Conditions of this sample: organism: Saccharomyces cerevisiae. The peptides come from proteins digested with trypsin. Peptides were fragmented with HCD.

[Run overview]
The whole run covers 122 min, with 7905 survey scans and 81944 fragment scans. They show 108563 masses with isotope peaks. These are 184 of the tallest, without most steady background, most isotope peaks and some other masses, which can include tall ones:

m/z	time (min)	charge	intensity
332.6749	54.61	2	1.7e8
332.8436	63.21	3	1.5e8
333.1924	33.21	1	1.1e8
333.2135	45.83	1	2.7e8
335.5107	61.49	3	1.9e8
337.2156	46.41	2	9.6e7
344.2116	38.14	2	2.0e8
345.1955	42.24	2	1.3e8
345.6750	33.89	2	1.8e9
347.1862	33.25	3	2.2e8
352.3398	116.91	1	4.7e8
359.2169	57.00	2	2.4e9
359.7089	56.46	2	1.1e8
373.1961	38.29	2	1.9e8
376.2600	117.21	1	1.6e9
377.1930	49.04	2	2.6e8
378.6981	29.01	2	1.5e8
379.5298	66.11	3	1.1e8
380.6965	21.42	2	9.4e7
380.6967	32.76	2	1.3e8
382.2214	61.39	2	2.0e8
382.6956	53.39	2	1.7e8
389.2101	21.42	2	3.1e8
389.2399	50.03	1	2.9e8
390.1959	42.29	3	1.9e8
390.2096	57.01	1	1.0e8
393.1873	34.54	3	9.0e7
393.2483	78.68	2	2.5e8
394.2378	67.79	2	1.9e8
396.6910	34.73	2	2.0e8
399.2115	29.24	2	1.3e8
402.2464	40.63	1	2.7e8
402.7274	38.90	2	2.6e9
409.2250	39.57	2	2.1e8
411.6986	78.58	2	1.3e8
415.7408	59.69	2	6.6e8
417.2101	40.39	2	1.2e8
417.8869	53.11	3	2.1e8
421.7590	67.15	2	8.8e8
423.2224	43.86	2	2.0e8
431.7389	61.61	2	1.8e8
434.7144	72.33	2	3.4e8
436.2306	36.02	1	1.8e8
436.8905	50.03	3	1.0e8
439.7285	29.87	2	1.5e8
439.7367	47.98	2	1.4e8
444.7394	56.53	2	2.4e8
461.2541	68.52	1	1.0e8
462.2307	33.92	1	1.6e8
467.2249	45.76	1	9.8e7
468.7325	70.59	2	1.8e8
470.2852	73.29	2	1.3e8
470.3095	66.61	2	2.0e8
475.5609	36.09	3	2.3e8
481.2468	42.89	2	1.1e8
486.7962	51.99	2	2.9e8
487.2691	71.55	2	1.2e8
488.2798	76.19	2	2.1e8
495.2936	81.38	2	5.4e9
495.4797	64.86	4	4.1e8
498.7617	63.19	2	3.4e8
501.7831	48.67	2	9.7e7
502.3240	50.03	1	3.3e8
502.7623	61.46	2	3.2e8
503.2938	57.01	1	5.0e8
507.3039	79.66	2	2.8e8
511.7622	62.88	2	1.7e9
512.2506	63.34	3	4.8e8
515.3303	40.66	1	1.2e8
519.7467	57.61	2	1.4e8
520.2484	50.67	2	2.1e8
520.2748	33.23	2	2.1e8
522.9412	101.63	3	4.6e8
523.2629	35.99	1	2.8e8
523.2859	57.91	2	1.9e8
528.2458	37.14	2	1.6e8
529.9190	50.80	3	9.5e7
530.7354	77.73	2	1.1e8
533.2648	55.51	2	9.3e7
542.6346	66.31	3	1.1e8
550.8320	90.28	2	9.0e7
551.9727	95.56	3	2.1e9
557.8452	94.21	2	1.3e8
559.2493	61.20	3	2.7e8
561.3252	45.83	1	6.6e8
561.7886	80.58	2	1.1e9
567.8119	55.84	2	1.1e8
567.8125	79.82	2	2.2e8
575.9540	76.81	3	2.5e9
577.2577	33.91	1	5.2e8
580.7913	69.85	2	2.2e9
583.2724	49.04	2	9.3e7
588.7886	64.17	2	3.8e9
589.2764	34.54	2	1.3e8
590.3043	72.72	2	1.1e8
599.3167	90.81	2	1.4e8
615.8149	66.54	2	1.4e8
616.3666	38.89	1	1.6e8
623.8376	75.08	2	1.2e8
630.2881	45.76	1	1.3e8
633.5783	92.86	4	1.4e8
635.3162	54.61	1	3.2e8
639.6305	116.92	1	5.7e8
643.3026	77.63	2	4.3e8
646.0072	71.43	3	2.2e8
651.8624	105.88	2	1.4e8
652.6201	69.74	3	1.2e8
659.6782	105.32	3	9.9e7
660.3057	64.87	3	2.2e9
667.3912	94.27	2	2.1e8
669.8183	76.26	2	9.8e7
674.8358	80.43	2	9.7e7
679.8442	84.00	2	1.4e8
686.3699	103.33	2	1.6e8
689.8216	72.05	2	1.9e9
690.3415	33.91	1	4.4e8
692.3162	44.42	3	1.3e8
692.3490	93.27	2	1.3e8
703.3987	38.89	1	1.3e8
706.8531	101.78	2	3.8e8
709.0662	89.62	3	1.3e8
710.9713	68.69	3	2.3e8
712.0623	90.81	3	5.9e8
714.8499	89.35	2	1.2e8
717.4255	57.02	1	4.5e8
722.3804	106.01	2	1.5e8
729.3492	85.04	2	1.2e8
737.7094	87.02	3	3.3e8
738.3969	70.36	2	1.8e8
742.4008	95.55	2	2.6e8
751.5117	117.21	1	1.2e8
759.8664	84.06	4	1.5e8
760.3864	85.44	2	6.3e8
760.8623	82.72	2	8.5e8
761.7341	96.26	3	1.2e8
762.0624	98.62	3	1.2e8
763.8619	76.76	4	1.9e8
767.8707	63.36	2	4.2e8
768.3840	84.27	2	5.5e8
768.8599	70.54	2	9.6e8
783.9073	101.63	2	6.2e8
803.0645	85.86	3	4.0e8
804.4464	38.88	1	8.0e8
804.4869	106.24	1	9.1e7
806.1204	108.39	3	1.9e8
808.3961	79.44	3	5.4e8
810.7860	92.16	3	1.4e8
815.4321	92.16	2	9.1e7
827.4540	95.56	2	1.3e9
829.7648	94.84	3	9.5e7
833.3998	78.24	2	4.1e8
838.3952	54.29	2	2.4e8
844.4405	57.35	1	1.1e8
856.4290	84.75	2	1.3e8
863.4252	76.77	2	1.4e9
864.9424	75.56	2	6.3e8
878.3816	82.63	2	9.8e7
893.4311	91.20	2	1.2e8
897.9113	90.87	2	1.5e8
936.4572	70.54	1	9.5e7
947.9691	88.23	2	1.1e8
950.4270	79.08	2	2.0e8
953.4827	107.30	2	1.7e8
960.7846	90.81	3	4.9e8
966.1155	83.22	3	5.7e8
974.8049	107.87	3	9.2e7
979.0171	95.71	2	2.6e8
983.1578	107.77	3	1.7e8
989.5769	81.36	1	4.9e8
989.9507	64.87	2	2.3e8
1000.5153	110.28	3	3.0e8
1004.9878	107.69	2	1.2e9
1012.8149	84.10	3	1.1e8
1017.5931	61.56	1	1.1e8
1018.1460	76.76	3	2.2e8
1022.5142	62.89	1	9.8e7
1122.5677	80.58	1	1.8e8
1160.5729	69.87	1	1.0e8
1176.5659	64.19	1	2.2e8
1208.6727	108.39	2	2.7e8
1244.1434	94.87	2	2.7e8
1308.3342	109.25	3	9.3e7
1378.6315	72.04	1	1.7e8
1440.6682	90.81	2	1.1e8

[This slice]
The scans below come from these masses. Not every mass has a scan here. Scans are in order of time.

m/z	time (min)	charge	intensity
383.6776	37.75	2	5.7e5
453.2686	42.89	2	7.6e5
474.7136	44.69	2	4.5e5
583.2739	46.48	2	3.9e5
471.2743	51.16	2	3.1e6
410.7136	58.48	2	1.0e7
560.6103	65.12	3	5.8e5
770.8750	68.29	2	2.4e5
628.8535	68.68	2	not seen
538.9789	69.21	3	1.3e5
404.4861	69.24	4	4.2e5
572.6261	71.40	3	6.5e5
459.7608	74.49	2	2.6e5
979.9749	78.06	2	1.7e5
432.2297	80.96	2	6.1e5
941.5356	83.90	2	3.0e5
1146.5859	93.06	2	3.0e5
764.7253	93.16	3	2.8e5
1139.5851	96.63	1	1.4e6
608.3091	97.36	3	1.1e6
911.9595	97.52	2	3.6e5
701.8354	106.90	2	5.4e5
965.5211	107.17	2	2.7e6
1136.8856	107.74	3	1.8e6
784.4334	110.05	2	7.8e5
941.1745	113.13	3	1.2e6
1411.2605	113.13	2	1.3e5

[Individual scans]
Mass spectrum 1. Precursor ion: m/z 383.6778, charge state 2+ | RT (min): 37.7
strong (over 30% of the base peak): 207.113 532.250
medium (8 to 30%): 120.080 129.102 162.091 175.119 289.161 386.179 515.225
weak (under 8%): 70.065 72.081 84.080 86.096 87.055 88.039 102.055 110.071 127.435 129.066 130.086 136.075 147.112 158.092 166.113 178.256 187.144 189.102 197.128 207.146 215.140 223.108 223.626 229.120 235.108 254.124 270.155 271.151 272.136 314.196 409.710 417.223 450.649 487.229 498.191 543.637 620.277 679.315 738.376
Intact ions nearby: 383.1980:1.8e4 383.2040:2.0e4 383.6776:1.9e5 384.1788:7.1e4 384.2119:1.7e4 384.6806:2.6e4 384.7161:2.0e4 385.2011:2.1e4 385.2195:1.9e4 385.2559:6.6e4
Best match: SFGEGNR (0.90)
Peak assignments: y1 at 175.119, y2 at 289.161, y5 at 532.250, y6 at 679.315, b2 at 235.108, y1-NH3 at 158.092, y2-H2O at 271.151, y2-NH3 at 272.136, y5-NH3 at 515.225, a2 at 207.113, imm. N at 87.055, imm. E at 102.055, imm. F at 120.080

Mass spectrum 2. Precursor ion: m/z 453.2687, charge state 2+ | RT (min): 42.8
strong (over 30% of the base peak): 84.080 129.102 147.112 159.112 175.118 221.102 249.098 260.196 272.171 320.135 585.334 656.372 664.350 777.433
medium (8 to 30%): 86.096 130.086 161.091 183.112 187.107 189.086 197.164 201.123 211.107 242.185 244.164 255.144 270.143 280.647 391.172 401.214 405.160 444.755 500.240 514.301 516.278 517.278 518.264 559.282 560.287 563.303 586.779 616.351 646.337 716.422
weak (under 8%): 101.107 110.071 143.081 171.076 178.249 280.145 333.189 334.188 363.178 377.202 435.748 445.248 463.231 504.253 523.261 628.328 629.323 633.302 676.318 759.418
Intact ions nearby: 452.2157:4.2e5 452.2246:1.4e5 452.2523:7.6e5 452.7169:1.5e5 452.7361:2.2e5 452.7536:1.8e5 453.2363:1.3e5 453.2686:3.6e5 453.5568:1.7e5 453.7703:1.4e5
Best match: KLTSSEIK (0.99)
Peak assignments: y1 at 147.112, y2 at 260.196, y5 at 563.303, y6 at 664.350, y7 at 777.433, b2 at 242.185, b6 at 646.337, b7 at 759.418, y1-H2O at 129.102, y1-NH3 at 130.086, b6-H2O at 628.328, a1 at 101.107, prec-NH3(2+) at 444.755, int TSSE at 405.160, imm. K-NH3 at 84.080, imm. L/I at 86.096

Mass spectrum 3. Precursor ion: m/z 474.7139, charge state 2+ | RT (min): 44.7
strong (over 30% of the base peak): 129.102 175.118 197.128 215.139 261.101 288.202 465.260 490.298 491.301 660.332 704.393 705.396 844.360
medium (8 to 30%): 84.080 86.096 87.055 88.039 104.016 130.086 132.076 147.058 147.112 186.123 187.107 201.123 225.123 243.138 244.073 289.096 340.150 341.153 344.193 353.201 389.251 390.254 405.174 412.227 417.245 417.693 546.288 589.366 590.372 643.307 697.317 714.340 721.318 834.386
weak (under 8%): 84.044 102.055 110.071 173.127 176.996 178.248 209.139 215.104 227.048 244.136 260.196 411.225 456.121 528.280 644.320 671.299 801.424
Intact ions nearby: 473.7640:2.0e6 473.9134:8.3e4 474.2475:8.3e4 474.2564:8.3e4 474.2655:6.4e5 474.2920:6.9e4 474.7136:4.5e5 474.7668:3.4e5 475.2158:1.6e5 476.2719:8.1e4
Best match: NC[+71.0371]NEELR (0.90)
Peak assignments: y1 at 175.118, y2 at 288.202, y3 at 417.245, y4 at 546.288, y5 at 660.332, y6(2+) at 417.693, b2 at 289.096, y4-H2O at 528.280, y5-NH3 at 643.307, a1 at 87.055, a2 at 261.101, imm. E-H2O at 84.044, imm. L/I at 86.096, imm. E at 102.055

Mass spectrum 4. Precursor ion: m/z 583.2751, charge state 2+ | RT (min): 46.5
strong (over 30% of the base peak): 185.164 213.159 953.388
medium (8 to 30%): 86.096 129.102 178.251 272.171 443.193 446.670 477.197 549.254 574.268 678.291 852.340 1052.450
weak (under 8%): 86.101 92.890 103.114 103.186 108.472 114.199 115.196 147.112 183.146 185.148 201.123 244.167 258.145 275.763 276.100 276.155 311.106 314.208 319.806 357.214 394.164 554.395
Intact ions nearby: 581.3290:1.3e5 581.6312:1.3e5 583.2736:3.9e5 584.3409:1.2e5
Best match: LVTC[+71.0371]EGSEEK (0.90)
Peak assignments: y1 at 147.112, y2 at 276.155, y5 at 549.254, y6 at 678.291, y7 at 852.340, y8 at 953.388, y8(2+) at 477.197, y9 at 1052.450, b2 at 213.159, b3 at 314.208, y1-H2O at 129.102, y2-H2O at 258.145, a2 at 185.164, prec-H2O(2+) at 574.268, int VT at 201.123, int TC[+71.0371] at 276.100, imm. L/I at 86.096

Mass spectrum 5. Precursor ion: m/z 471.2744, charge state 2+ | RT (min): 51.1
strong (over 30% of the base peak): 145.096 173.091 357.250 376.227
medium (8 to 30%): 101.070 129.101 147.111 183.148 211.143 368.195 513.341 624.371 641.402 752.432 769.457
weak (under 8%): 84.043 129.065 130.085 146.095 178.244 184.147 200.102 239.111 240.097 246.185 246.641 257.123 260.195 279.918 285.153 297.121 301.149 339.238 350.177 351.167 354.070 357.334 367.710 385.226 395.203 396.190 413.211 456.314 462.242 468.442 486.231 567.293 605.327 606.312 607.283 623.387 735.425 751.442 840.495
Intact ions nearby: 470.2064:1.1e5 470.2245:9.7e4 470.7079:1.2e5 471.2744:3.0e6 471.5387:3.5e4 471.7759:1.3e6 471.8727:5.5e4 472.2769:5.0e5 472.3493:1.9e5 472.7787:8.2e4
Best match: TAQQGVPIK (0.99)
Peak assignments: y1 at 147.111, y2 at 260.195, y3 at 357.250, y4 at 456.314, y5 at 513.341, y6 at 641.402, y7 at 769.457, y7(2+) at 385.226, y8 at 840.495, b2 at 173.091, b3 at 301.149, b5 at 486.231, y1-H2O at 129.101, y1-NH3 at 130.085, y3-H2O at 339.238, y6-NH3 at 624.371, y7-NH3 at 752.432, b6-H2O at 567.293, a2 at 145.096, int PI-CO at 183.148, int AQ at 200.102, int PI at 211.143, int QQ at 257.123, int QGV at 285.153, int QQGV at 413.211, imm. Q-NH3 at 84.043, imm. Q at 101.070

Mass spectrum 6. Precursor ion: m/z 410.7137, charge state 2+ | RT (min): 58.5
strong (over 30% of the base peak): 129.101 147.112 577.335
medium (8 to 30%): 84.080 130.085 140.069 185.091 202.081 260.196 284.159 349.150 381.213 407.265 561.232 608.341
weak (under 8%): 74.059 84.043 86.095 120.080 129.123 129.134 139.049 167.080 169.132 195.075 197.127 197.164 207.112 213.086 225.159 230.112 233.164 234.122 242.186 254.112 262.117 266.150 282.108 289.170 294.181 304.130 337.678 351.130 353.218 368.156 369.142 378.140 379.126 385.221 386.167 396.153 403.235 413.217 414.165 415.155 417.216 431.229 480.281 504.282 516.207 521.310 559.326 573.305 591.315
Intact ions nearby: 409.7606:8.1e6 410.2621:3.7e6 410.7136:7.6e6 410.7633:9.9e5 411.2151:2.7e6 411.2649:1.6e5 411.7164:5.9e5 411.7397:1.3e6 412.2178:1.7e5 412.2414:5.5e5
Best match: unidentified

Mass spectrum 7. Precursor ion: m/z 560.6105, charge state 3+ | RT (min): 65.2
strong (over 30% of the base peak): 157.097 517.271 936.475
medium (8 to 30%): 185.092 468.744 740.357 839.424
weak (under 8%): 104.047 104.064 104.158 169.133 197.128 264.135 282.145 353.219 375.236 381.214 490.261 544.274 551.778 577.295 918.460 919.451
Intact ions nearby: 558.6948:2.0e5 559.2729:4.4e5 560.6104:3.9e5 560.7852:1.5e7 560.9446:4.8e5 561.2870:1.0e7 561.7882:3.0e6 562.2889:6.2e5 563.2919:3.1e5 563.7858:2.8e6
Best match: unassigned

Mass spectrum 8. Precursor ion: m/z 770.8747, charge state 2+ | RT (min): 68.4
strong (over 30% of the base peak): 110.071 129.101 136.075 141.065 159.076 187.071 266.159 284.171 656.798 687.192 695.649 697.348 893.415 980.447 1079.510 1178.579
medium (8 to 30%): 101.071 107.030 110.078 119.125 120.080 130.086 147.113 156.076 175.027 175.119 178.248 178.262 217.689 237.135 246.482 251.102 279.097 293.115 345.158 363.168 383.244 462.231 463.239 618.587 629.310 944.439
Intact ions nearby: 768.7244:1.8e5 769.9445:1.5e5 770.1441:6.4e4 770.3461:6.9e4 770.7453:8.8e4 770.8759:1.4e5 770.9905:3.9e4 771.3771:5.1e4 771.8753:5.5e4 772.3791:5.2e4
Best match: FSQVVSSC[+71.0371]ETLNR (0.90)
Peak assignments: y1 at 175.119, y7 at 893.415, y8 at 980.447, y9 at 1079.510, y10 at 1178.579, y12(2+) at 697.348, b3 at 363.168, b4 at 462.231, b3-H2O at 345.158, imm. Q at 101.071, imm. F at 120.080

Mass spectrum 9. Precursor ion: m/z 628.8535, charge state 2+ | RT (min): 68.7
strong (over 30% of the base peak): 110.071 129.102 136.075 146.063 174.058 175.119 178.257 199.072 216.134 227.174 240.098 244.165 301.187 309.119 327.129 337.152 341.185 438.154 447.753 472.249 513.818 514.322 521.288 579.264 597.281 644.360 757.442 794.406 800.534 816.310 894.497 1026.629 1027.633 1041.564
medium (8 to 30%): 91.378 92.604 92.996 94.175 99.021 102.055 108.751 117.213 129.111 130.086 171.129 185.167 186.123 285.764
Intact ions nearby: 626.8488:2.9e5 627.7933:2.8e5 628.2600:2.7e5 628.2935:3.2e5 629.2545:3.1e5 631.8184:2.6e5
Best match: SKFHLTIEGPK (0.99)
Peak assignments: y2 at 244.165, y3 at 301.187, y6 at 644.360, y7 at 757.442, y8 at 894.497, y8(2+) at 447.753, y9 at 1041.564, y9(2+) at 521.288, b2 at 216.134, y1-H2O at 129.102, y1-NH3 at 130.086, imm. E at 102.055, imm. H at 110.071

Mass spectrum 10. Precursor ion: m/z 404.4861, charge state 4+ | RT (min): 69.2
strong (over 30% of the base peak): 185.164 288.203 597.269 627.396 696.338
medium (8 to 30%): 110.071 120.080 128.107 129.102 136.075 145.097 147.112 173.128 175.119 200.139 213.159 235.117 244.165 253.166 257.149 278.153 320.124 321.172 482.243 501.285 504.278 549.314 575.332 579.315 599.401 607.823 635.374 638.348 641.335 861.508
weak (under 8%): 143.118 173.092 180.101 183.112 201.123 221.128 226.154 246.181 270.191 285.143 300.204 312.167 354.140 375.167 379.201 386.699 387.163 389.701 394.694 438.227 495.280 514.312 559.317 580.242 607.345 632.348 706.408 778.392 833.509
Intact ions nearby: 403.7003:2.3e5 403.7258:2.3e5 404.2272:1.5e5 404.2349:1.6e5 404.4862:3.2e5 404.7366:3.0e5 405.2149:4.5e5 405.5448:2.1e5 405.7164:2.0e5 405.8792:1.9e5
Best match: ILRPFLPHHTDIR (0.99)
Peak assignments: y1 at 175.119, y2 at 288.203, y4 at 504.278, y5 at 641.335, y5(2+) at 321.172, y6 at 778.392, y6(2+) at 389.701, y7(2+) at 438.227, y9(3+) at 379.201, y12(3+) at 501.285, b5 at 627.396, y2-H2O at 270.191, y5-H2O(2+) at 312.167, y10-H2O(2+) at 607.823, a5 at 599.401, int HTD at 354.140, int LRPF at 514.312, imm. H at 110.071, imm. F at 120.080

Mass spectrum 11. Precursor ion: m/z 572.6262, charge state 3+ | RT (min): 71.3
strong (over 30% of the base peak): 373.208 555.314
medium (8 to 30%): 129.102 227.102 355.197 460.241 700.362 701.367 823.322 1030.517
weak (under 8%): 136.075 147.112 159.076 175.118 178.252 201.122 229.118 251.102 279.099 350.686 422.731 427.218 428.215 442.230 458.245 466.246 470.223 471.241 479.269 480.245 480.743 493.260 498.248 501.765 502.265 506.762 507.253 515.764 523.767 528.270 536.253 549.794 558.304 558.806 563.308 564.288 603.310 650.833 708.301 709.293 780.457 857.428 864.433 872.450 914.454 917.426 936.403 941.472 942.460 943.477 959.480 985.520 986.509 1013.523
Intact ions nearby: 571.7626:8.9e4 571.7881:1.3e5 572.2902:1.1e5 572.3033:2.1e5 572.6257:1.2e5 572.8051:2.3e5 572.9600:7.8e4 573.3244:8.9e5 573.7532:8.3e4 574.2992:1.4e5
Best match: NSLNVDIGVNVMPSEK (0.60); else NSLNVDIGVNVMSPEK (0.05)
The peaks leave doubt about the order of one residue pair.
Peak assignments for the leading candidate: y1 at 147.112, y4 at 460.241, y9(2+) at 480.743, y13(2+) at 701.367, b5 at 528.270, y1-H2O at 129.102, y4-H2O at 442.230, y9-H2O at 942.460

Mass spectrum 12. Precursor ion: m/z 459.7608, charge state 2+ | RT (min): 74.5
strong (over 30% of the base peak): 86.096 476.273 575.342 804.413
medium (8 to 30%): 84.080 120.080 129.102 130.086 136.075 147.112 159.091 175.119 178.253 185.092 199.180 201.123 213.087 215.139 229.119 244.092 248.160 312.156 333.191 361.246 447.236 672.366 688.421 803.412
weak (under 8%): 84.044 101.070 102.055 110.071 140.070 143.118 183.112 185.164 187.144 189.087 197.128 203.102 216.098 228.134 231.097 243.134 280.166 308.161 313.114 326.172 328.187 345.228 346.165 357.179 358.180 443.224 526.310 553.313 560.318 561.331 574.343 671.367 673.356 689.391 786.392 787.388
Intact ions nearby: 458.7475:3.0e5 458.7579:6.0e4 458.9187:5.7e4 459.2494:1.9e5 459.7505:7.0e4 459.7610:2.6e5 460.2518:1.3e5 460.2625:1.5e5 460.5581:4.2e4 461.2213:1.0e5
Best match: ETIVDLTK (0.99)
Peak assignments: y1 at 147.112, y2 at 248.160, y3 at 361.246, y4 at 476.273, y5 at 575.342, y6 at 688.421, b2 at 231.097, b6 at 671.367, y1-H2O at 129.102, y1-NH3 at 130.086, b2-H2O at 213.087, b3-H2O at 326.172, a1 at 102.055, a2 at 203.102, int IVD at 328.187, imm. E-H2O at 84.044, imm. K-NH3 at 84.080, imm. L/I at 86.096

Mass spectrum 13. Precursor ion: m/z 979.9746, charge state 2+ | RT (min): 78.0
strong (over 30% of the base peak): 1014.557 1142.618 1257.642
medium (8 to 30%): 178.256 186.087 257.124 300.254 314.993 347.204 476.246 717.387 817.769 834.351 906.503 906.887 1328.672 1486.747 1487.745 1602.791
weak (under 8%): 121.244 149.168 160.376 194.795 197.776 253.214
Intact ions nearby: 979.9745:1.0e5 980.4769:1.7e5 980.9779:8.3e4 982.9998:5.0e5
Best match: GQATDGTADQPSILQEATR (0.99)
Peak assignments: y3 at 347.204, y4 at 476.246, y6 at 717.387, y9 at 1014.557, y10 at 1142.618, y11 at 1257.642, y12 at 1328.672, y14 at 1486.747, b2 at 186.087, b3 at 257.124, y14 M+1 at 1487.745

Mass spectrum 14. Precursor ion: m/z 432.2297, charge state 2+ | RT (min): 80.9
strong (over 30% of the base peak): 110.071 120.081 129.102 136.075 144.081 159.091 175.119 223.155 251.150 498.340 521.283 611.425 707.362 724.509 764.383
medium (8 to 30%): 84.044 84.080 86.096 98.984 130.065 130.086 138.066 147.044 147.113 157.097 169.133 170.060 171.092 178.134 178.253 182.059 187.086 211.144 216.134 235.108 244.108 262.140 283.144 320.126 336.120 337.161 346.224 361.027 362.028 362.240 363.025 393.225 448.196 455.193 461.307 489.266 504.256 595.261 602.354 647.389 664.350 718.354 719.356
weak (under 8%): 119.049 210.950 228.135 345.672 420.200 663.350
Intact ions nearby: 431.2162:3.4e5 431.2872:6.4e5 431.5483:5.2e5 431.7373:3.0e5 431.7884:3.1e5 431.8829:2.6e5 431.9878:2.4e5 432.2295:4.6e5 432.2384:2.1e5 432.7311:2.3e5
Best match: VGWQFAR (0.99)
Peak assignments: y1 at 175.119, y3 at 393.225, y4 at 521.283, y5 at 707.362, y6 at 764.383, b2 at 157.097, y4-NH3 at 504.256, y5-NH3(2+) at 345.672, a2 at 129.102, imm. Q-NH3 at 84.044, imm. F at 120.081, imm. W at 159.091

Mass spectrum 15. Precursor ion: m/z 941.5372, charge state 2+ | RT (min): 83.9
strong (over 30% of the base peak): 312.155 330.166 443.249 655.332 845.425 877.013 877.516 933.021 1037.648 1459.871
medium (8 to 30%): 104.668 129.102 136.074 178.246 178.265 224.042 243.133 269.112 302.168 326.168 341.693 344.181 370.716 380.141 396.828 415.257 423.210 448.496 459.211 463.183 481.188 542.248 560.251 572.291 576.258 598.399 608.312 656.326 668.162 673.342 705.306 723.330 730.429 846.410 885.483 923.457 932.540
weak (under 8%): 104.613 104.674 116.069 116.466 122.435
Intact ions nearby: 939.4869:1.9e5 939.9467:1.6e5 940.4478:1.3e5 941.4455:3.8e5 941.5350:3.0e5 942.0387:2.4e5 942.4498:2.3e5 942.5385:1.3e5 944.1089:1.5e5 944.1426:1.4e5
Best match: EHRPPIDVVIQAGVVPR (0.60)
Peak assignments: y10 at 1037.648, y14 at 1459.871, y14(2+) at 730.429, y16(2+) at 877.013, b3 at 423.210, b7 at 845.425, prec-H2O(2+) at 932.540, prec-NH3(2+) at 933.021, y16(2+) M+1 at 877.516

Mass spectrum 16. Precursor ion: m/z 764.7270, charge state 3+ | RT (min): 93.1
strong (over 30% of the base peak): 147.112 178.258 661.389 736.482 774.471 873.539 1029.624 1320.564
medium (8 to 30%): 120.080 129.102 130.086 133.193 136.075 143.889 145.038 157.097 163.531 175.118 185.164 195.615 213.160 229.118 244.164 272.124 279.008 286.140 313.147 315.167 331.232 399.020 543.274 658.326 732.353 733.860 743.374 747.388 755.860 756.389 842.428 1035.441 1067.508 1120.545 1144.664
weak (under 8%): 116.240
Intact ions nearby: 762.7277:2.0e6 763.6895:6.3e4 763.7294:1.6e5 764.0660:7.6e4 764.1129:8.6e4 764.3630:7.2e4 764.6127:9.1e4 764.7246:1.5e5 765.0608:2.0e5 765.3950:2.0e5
Best match: VGGTIDDTEM[Oxidation]IDGVVLTQTAIK (0.99)
Peak assignments: y1 at 147.112, y3 at 331.232, y6 at 661.389, y7 at 774.471, y8 at 873.539, y10 at 1029.624, y11 at 1144.664, b2 at 157.097, b4 at 315.167, b6 at 543.274, b10 at 1035.441, b13 at 1320.564, y1-NH3 at 130.086, a2 at 129.102, int VL-CO at 185.164, int VL at 213.160, int ID at 229.118, int DGV at 272.124, int IDG at 286.140

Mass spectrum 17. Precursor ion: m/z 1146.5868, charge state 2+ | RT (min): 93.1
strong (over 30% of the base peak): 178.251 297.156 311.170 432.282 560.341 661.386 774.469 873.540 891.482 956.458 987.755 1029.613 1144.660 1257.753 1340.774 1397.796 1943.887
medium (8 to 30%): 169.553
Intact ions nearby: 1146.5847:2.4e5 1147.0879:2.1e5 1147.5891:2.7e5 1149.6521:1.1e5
Same neutral mass as scan 16, at another charge and at about the same time. Shared peaks include scan 16's y6, y7, y8, y10 and y11.
Best match: VGGTIDDTEM[Oxidation]IDGVVLTQTAIK (0.90)
Peak assignments: y4 at 432.282, y5 at 560.341, y6 at 661.386, y7 at 774.469, y8 at 873.540, y10 at 1029.613, y11 at 1144.660, y12 at 1257.753, y13-CH4SO at 1340.774, b4-H2O at 297.156

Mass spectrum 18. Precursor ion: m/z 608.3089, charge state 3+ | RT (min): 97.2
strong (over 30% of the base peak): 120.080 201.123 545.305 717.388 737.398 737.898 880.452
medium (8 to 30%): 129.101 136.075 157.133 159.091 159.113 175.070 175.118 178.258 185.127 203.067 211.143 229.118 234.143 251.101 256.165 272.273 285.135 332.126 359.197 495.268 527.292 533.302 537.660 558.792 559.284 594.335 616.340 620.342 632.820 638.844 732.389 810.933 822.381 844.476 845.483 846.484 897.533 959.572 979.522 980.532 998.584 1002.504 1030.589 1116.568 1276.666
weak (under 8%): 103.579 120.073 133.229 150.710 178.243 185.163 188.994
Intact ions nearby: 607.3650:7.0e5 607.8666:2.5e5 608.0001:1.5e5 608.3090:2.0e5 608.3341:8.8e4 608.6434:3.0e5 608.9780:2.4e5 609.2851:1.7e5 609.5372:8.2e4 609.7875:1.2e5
Best match: DSFPIFHVYPSSSLAR (0.99)
Peak assignments: y1 at 175.118, y5 at 533.302, y6 at 620.342, y7 at 717.388, y7(2+) at 359.197, y8 at 880.452, y9 at 979.522, y10 at 1116.568, y10(2+) at 558.792, y13(2+) at 737.398, y14(2+) at 810.933, b2 at 203.067, b3-H2O at 332.126, a2 at 175.070, int PIFH at 495.268, int PIFHV at 594.335, imm. F at 120.080, imm. Y at 136.075, y13(2+) M+1 at 737.898, y9 M+1 at 980.532

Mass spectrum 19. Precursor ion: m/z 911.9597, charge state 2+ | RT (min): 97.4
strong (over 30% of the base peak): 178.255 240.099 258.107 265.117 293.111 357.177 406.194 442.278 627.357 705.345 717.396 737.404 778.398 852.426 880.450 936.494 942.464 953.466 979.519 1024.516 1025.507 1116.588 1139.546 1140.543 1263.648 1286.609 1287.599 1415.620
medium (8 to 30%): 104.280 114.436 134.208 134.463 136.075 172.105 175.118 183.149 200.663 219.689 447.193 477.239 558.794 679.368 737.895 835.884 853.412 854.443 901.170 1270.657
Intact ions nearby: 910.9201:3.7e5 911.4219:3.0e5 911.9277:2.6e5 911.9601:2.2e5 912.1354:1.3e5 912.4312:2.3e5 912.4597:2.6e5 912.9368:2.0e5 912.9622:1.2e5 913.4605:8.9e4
The same neutral mass as scan 18, in a different charge state and at about the same time. Recurring here: that scan's y1, y7, y8, y9, y10, y10(2+) and y13(2+).
Best match: DSFPIFHVYPSSSLAR (0.99)
Peak assignments: y1 at 175.118, y7 at 717.396, y8 at 880.450, y9 at 979.519, y10 at 1116.588, y10(2+) at 558.794, y11 at 1263.648, y13(2+) at 737.404, y15(2+) at 854.443, b4 at 447.193, imm. Y at 136.075
Likely interfering peptide: EYLEFDATFVESNTR, charge 2, m/z 910.92; its peaks: y4 at 477.239, y7 at 852.426, y8 at 953.466, y11 at 1286.609

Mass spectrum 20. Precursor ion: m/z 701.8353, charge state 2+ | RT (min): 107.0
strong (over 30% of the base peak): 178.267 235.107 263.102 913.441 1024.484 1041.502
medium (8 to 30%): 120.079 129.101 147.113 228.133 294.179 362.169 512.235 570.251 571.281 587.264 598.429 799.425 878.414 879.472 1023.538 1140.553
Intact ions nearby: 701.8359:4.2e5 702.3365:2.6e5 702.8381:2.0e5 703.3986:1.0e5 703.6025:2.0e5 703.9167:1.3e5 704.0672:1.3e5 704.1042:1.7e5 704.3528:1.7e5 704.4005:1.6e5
Best match: DFVQNVENYFK (0.99)
Peak assignments: y1 at 147.113, y2 at 294.179, y4 at 571.281, y7 at 913.441, y8 at 1041.502, y9 at 1140.553, b2 at 263.102, b3 at 362.169, y1-H2O at 129.101, y8-NH3 at 1024.484, a2 at 235.107, int VQ at 228.133, imm. F at 120.079

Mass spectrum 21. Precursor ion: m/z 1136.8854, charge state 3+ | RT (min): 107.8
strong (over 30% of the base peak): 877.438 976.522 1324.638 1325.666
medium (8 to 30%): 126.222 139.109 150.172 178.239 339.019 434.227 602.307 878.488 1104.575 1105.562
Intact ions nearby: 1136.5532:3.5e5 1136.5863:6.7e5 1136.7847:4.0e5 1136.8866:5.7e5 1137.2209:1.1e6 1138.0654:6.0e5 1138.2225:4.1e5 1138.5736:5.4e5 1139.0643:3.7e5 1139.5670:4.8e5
Best match: VMQTAAFSLAEVSYATGENIGYQVQESVSTAR at M+1 (0.45); else VMQTAAFSLAEVSYATGENIGYQ[Deamidated]VQESVSTAR (0.10)
A deamidated peptide is hard to tell from a heavier isotope of the unmodified one.
Peak assignments for the leading candidate: y8 at 877.438, y9 at 976.522, y10 at 1104.575, y12 at 1324.638, b6 at 602.307

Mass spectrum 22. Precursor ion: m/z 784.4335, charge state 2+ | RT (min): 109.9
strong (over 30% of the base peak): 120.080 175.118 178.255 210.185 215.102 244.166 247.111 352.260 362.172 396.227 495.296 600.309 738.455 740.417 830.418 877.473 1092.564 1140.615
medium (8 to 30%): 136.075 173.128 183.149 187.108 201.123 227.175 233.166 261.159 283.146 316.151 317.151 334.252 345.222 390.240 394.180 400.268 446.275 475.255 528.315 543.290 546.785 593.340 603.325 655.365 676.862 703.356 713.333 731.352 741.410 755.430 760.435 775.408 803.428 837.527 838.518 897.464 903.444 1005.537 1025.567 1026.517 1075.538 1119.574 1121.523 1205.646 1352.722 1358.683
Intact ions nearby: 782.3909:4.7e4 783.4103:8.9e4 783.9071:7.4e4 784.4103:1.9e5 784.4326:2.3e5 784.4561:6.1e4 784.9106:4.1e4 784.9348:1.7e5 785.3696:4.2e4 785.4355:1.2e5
Best match: unknown

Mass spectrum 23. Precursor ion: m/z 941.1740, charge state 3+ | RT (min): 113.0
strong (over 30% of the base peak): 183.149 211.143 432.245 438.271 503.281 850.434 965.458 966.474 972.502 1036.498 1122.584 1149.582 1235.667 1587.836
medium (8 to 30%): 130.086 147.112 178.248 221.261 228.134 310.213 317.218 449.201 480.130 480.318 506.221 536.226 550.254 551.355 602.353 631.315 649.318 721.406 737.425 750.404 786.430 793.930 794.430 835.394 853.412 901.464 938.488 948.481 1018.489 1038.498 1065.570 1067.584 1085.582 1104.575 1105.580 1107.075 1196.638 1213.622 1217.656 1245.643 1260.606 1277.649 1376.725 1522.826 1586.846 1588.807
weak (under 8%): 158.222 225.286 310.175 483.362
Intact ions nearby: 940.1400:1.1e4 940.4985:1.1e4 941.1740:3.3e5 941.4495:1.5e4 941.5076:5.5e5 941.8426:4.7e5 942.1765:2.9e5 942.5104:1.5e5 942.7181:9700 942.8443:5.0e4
Best match: YGIDTVFGIVGIPIVQLADTM[Oxidation]VAN[Deamidated]GIK (0.99)
Peak assignments: y1 at 147.112, y3 at 317.218, y4 at 432.245, y5 at 503.281, y6 at 602.353, y8 at 850.434, y9 at 965.458, y10 at 1036.498, y11 at 1149.582, y12 at 1277.649, y13 at 1376.725, y15 at 1586.846, y15(2+) at 793.930, b4 at 449.201, b5 at 550.254, b6 at 649.318, b8 at 853.412, b10 at 1065.570, b11 at 1122.584, b12 at 1235.667, y1-NH3 at 130.086, y8-CH4SO at 786.430, y9-CH4SO at 901.464, y10-CH4SO at 972.502, y10-H2O at 1018.489, y11-CH4SO at 1085.582, y12-NH3 at 1260.606, b6-H2O at 631.315, b8-H2O at 835.394, b9-H2O at 948.481, b11-H2O at 1104.575, b12-H2O at 1217.656, int IP-CO at 183.149, int IP at 211.143, int VQ at 228.134, int PIV at 310.213, int PIVQ at 438.271, int PIVQL at 551.355, y15(2+) M+1 at 794.430, b11-H2O M+1 at 1105.580

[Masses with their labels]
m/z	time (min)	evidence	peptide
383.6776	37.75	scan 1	SFGEGNR
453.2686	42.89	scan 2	KLTSSEIK
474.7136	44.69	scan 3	NC[+71.0371]NEELR
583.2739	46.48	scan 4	LVTC[+71.0371]EGSEEK
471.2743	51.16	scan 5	TAQQGVPIK
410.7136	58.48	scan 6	unlabelled
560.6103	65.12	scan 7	unlabelled
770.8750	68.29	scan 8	FSQVVSSC[+71.0371]ETLNR
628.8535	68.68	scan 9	SKFHLTIEGPK
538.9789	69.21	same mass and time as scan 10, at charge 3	ILRPFLPHHTDIR
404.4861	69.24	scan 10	ILRPFLPHHTDIR
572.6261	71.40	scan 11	NSLNVDIGVNVMPSEK (uncertain)
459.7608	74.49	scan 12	ETIVDLTK
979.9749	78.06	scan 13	GQATDGTADQPSILQEATR
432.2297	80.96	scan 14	VGWQFAR
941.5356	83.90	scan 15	EHRPPIDVVIQAGVVPR (uncertain)
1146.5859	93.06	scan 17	VGGTIDDTEM[Oxidation]IDGVVLTQTAIK
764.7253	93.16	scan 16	VGGTIDDTEM[Oxidation]IDGVVLTQTAIK
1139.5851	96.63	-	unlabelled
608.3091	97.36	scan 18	DSFPIFHVYPSSSLAR
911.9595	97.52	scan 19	DSFPIFHVYPSSSLAR
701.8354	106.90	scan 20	DFVQNVENYFK
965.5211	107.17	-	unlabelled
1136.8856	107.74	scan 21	VMQTAAFSLAEVSYATGENIGYQVQESVSTAR at M+1 (only a guess)
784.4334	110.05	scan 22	unlabelled
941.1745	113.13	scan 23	YGIDTVFGIVGIPIVQLADTM[Oxidation]VAN[Deamidated]GIK
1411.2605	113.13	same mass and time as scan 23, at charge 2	YGIDTVFGIVGIPIVQLADTM[Oxidation]VAN[Deamidated]GIK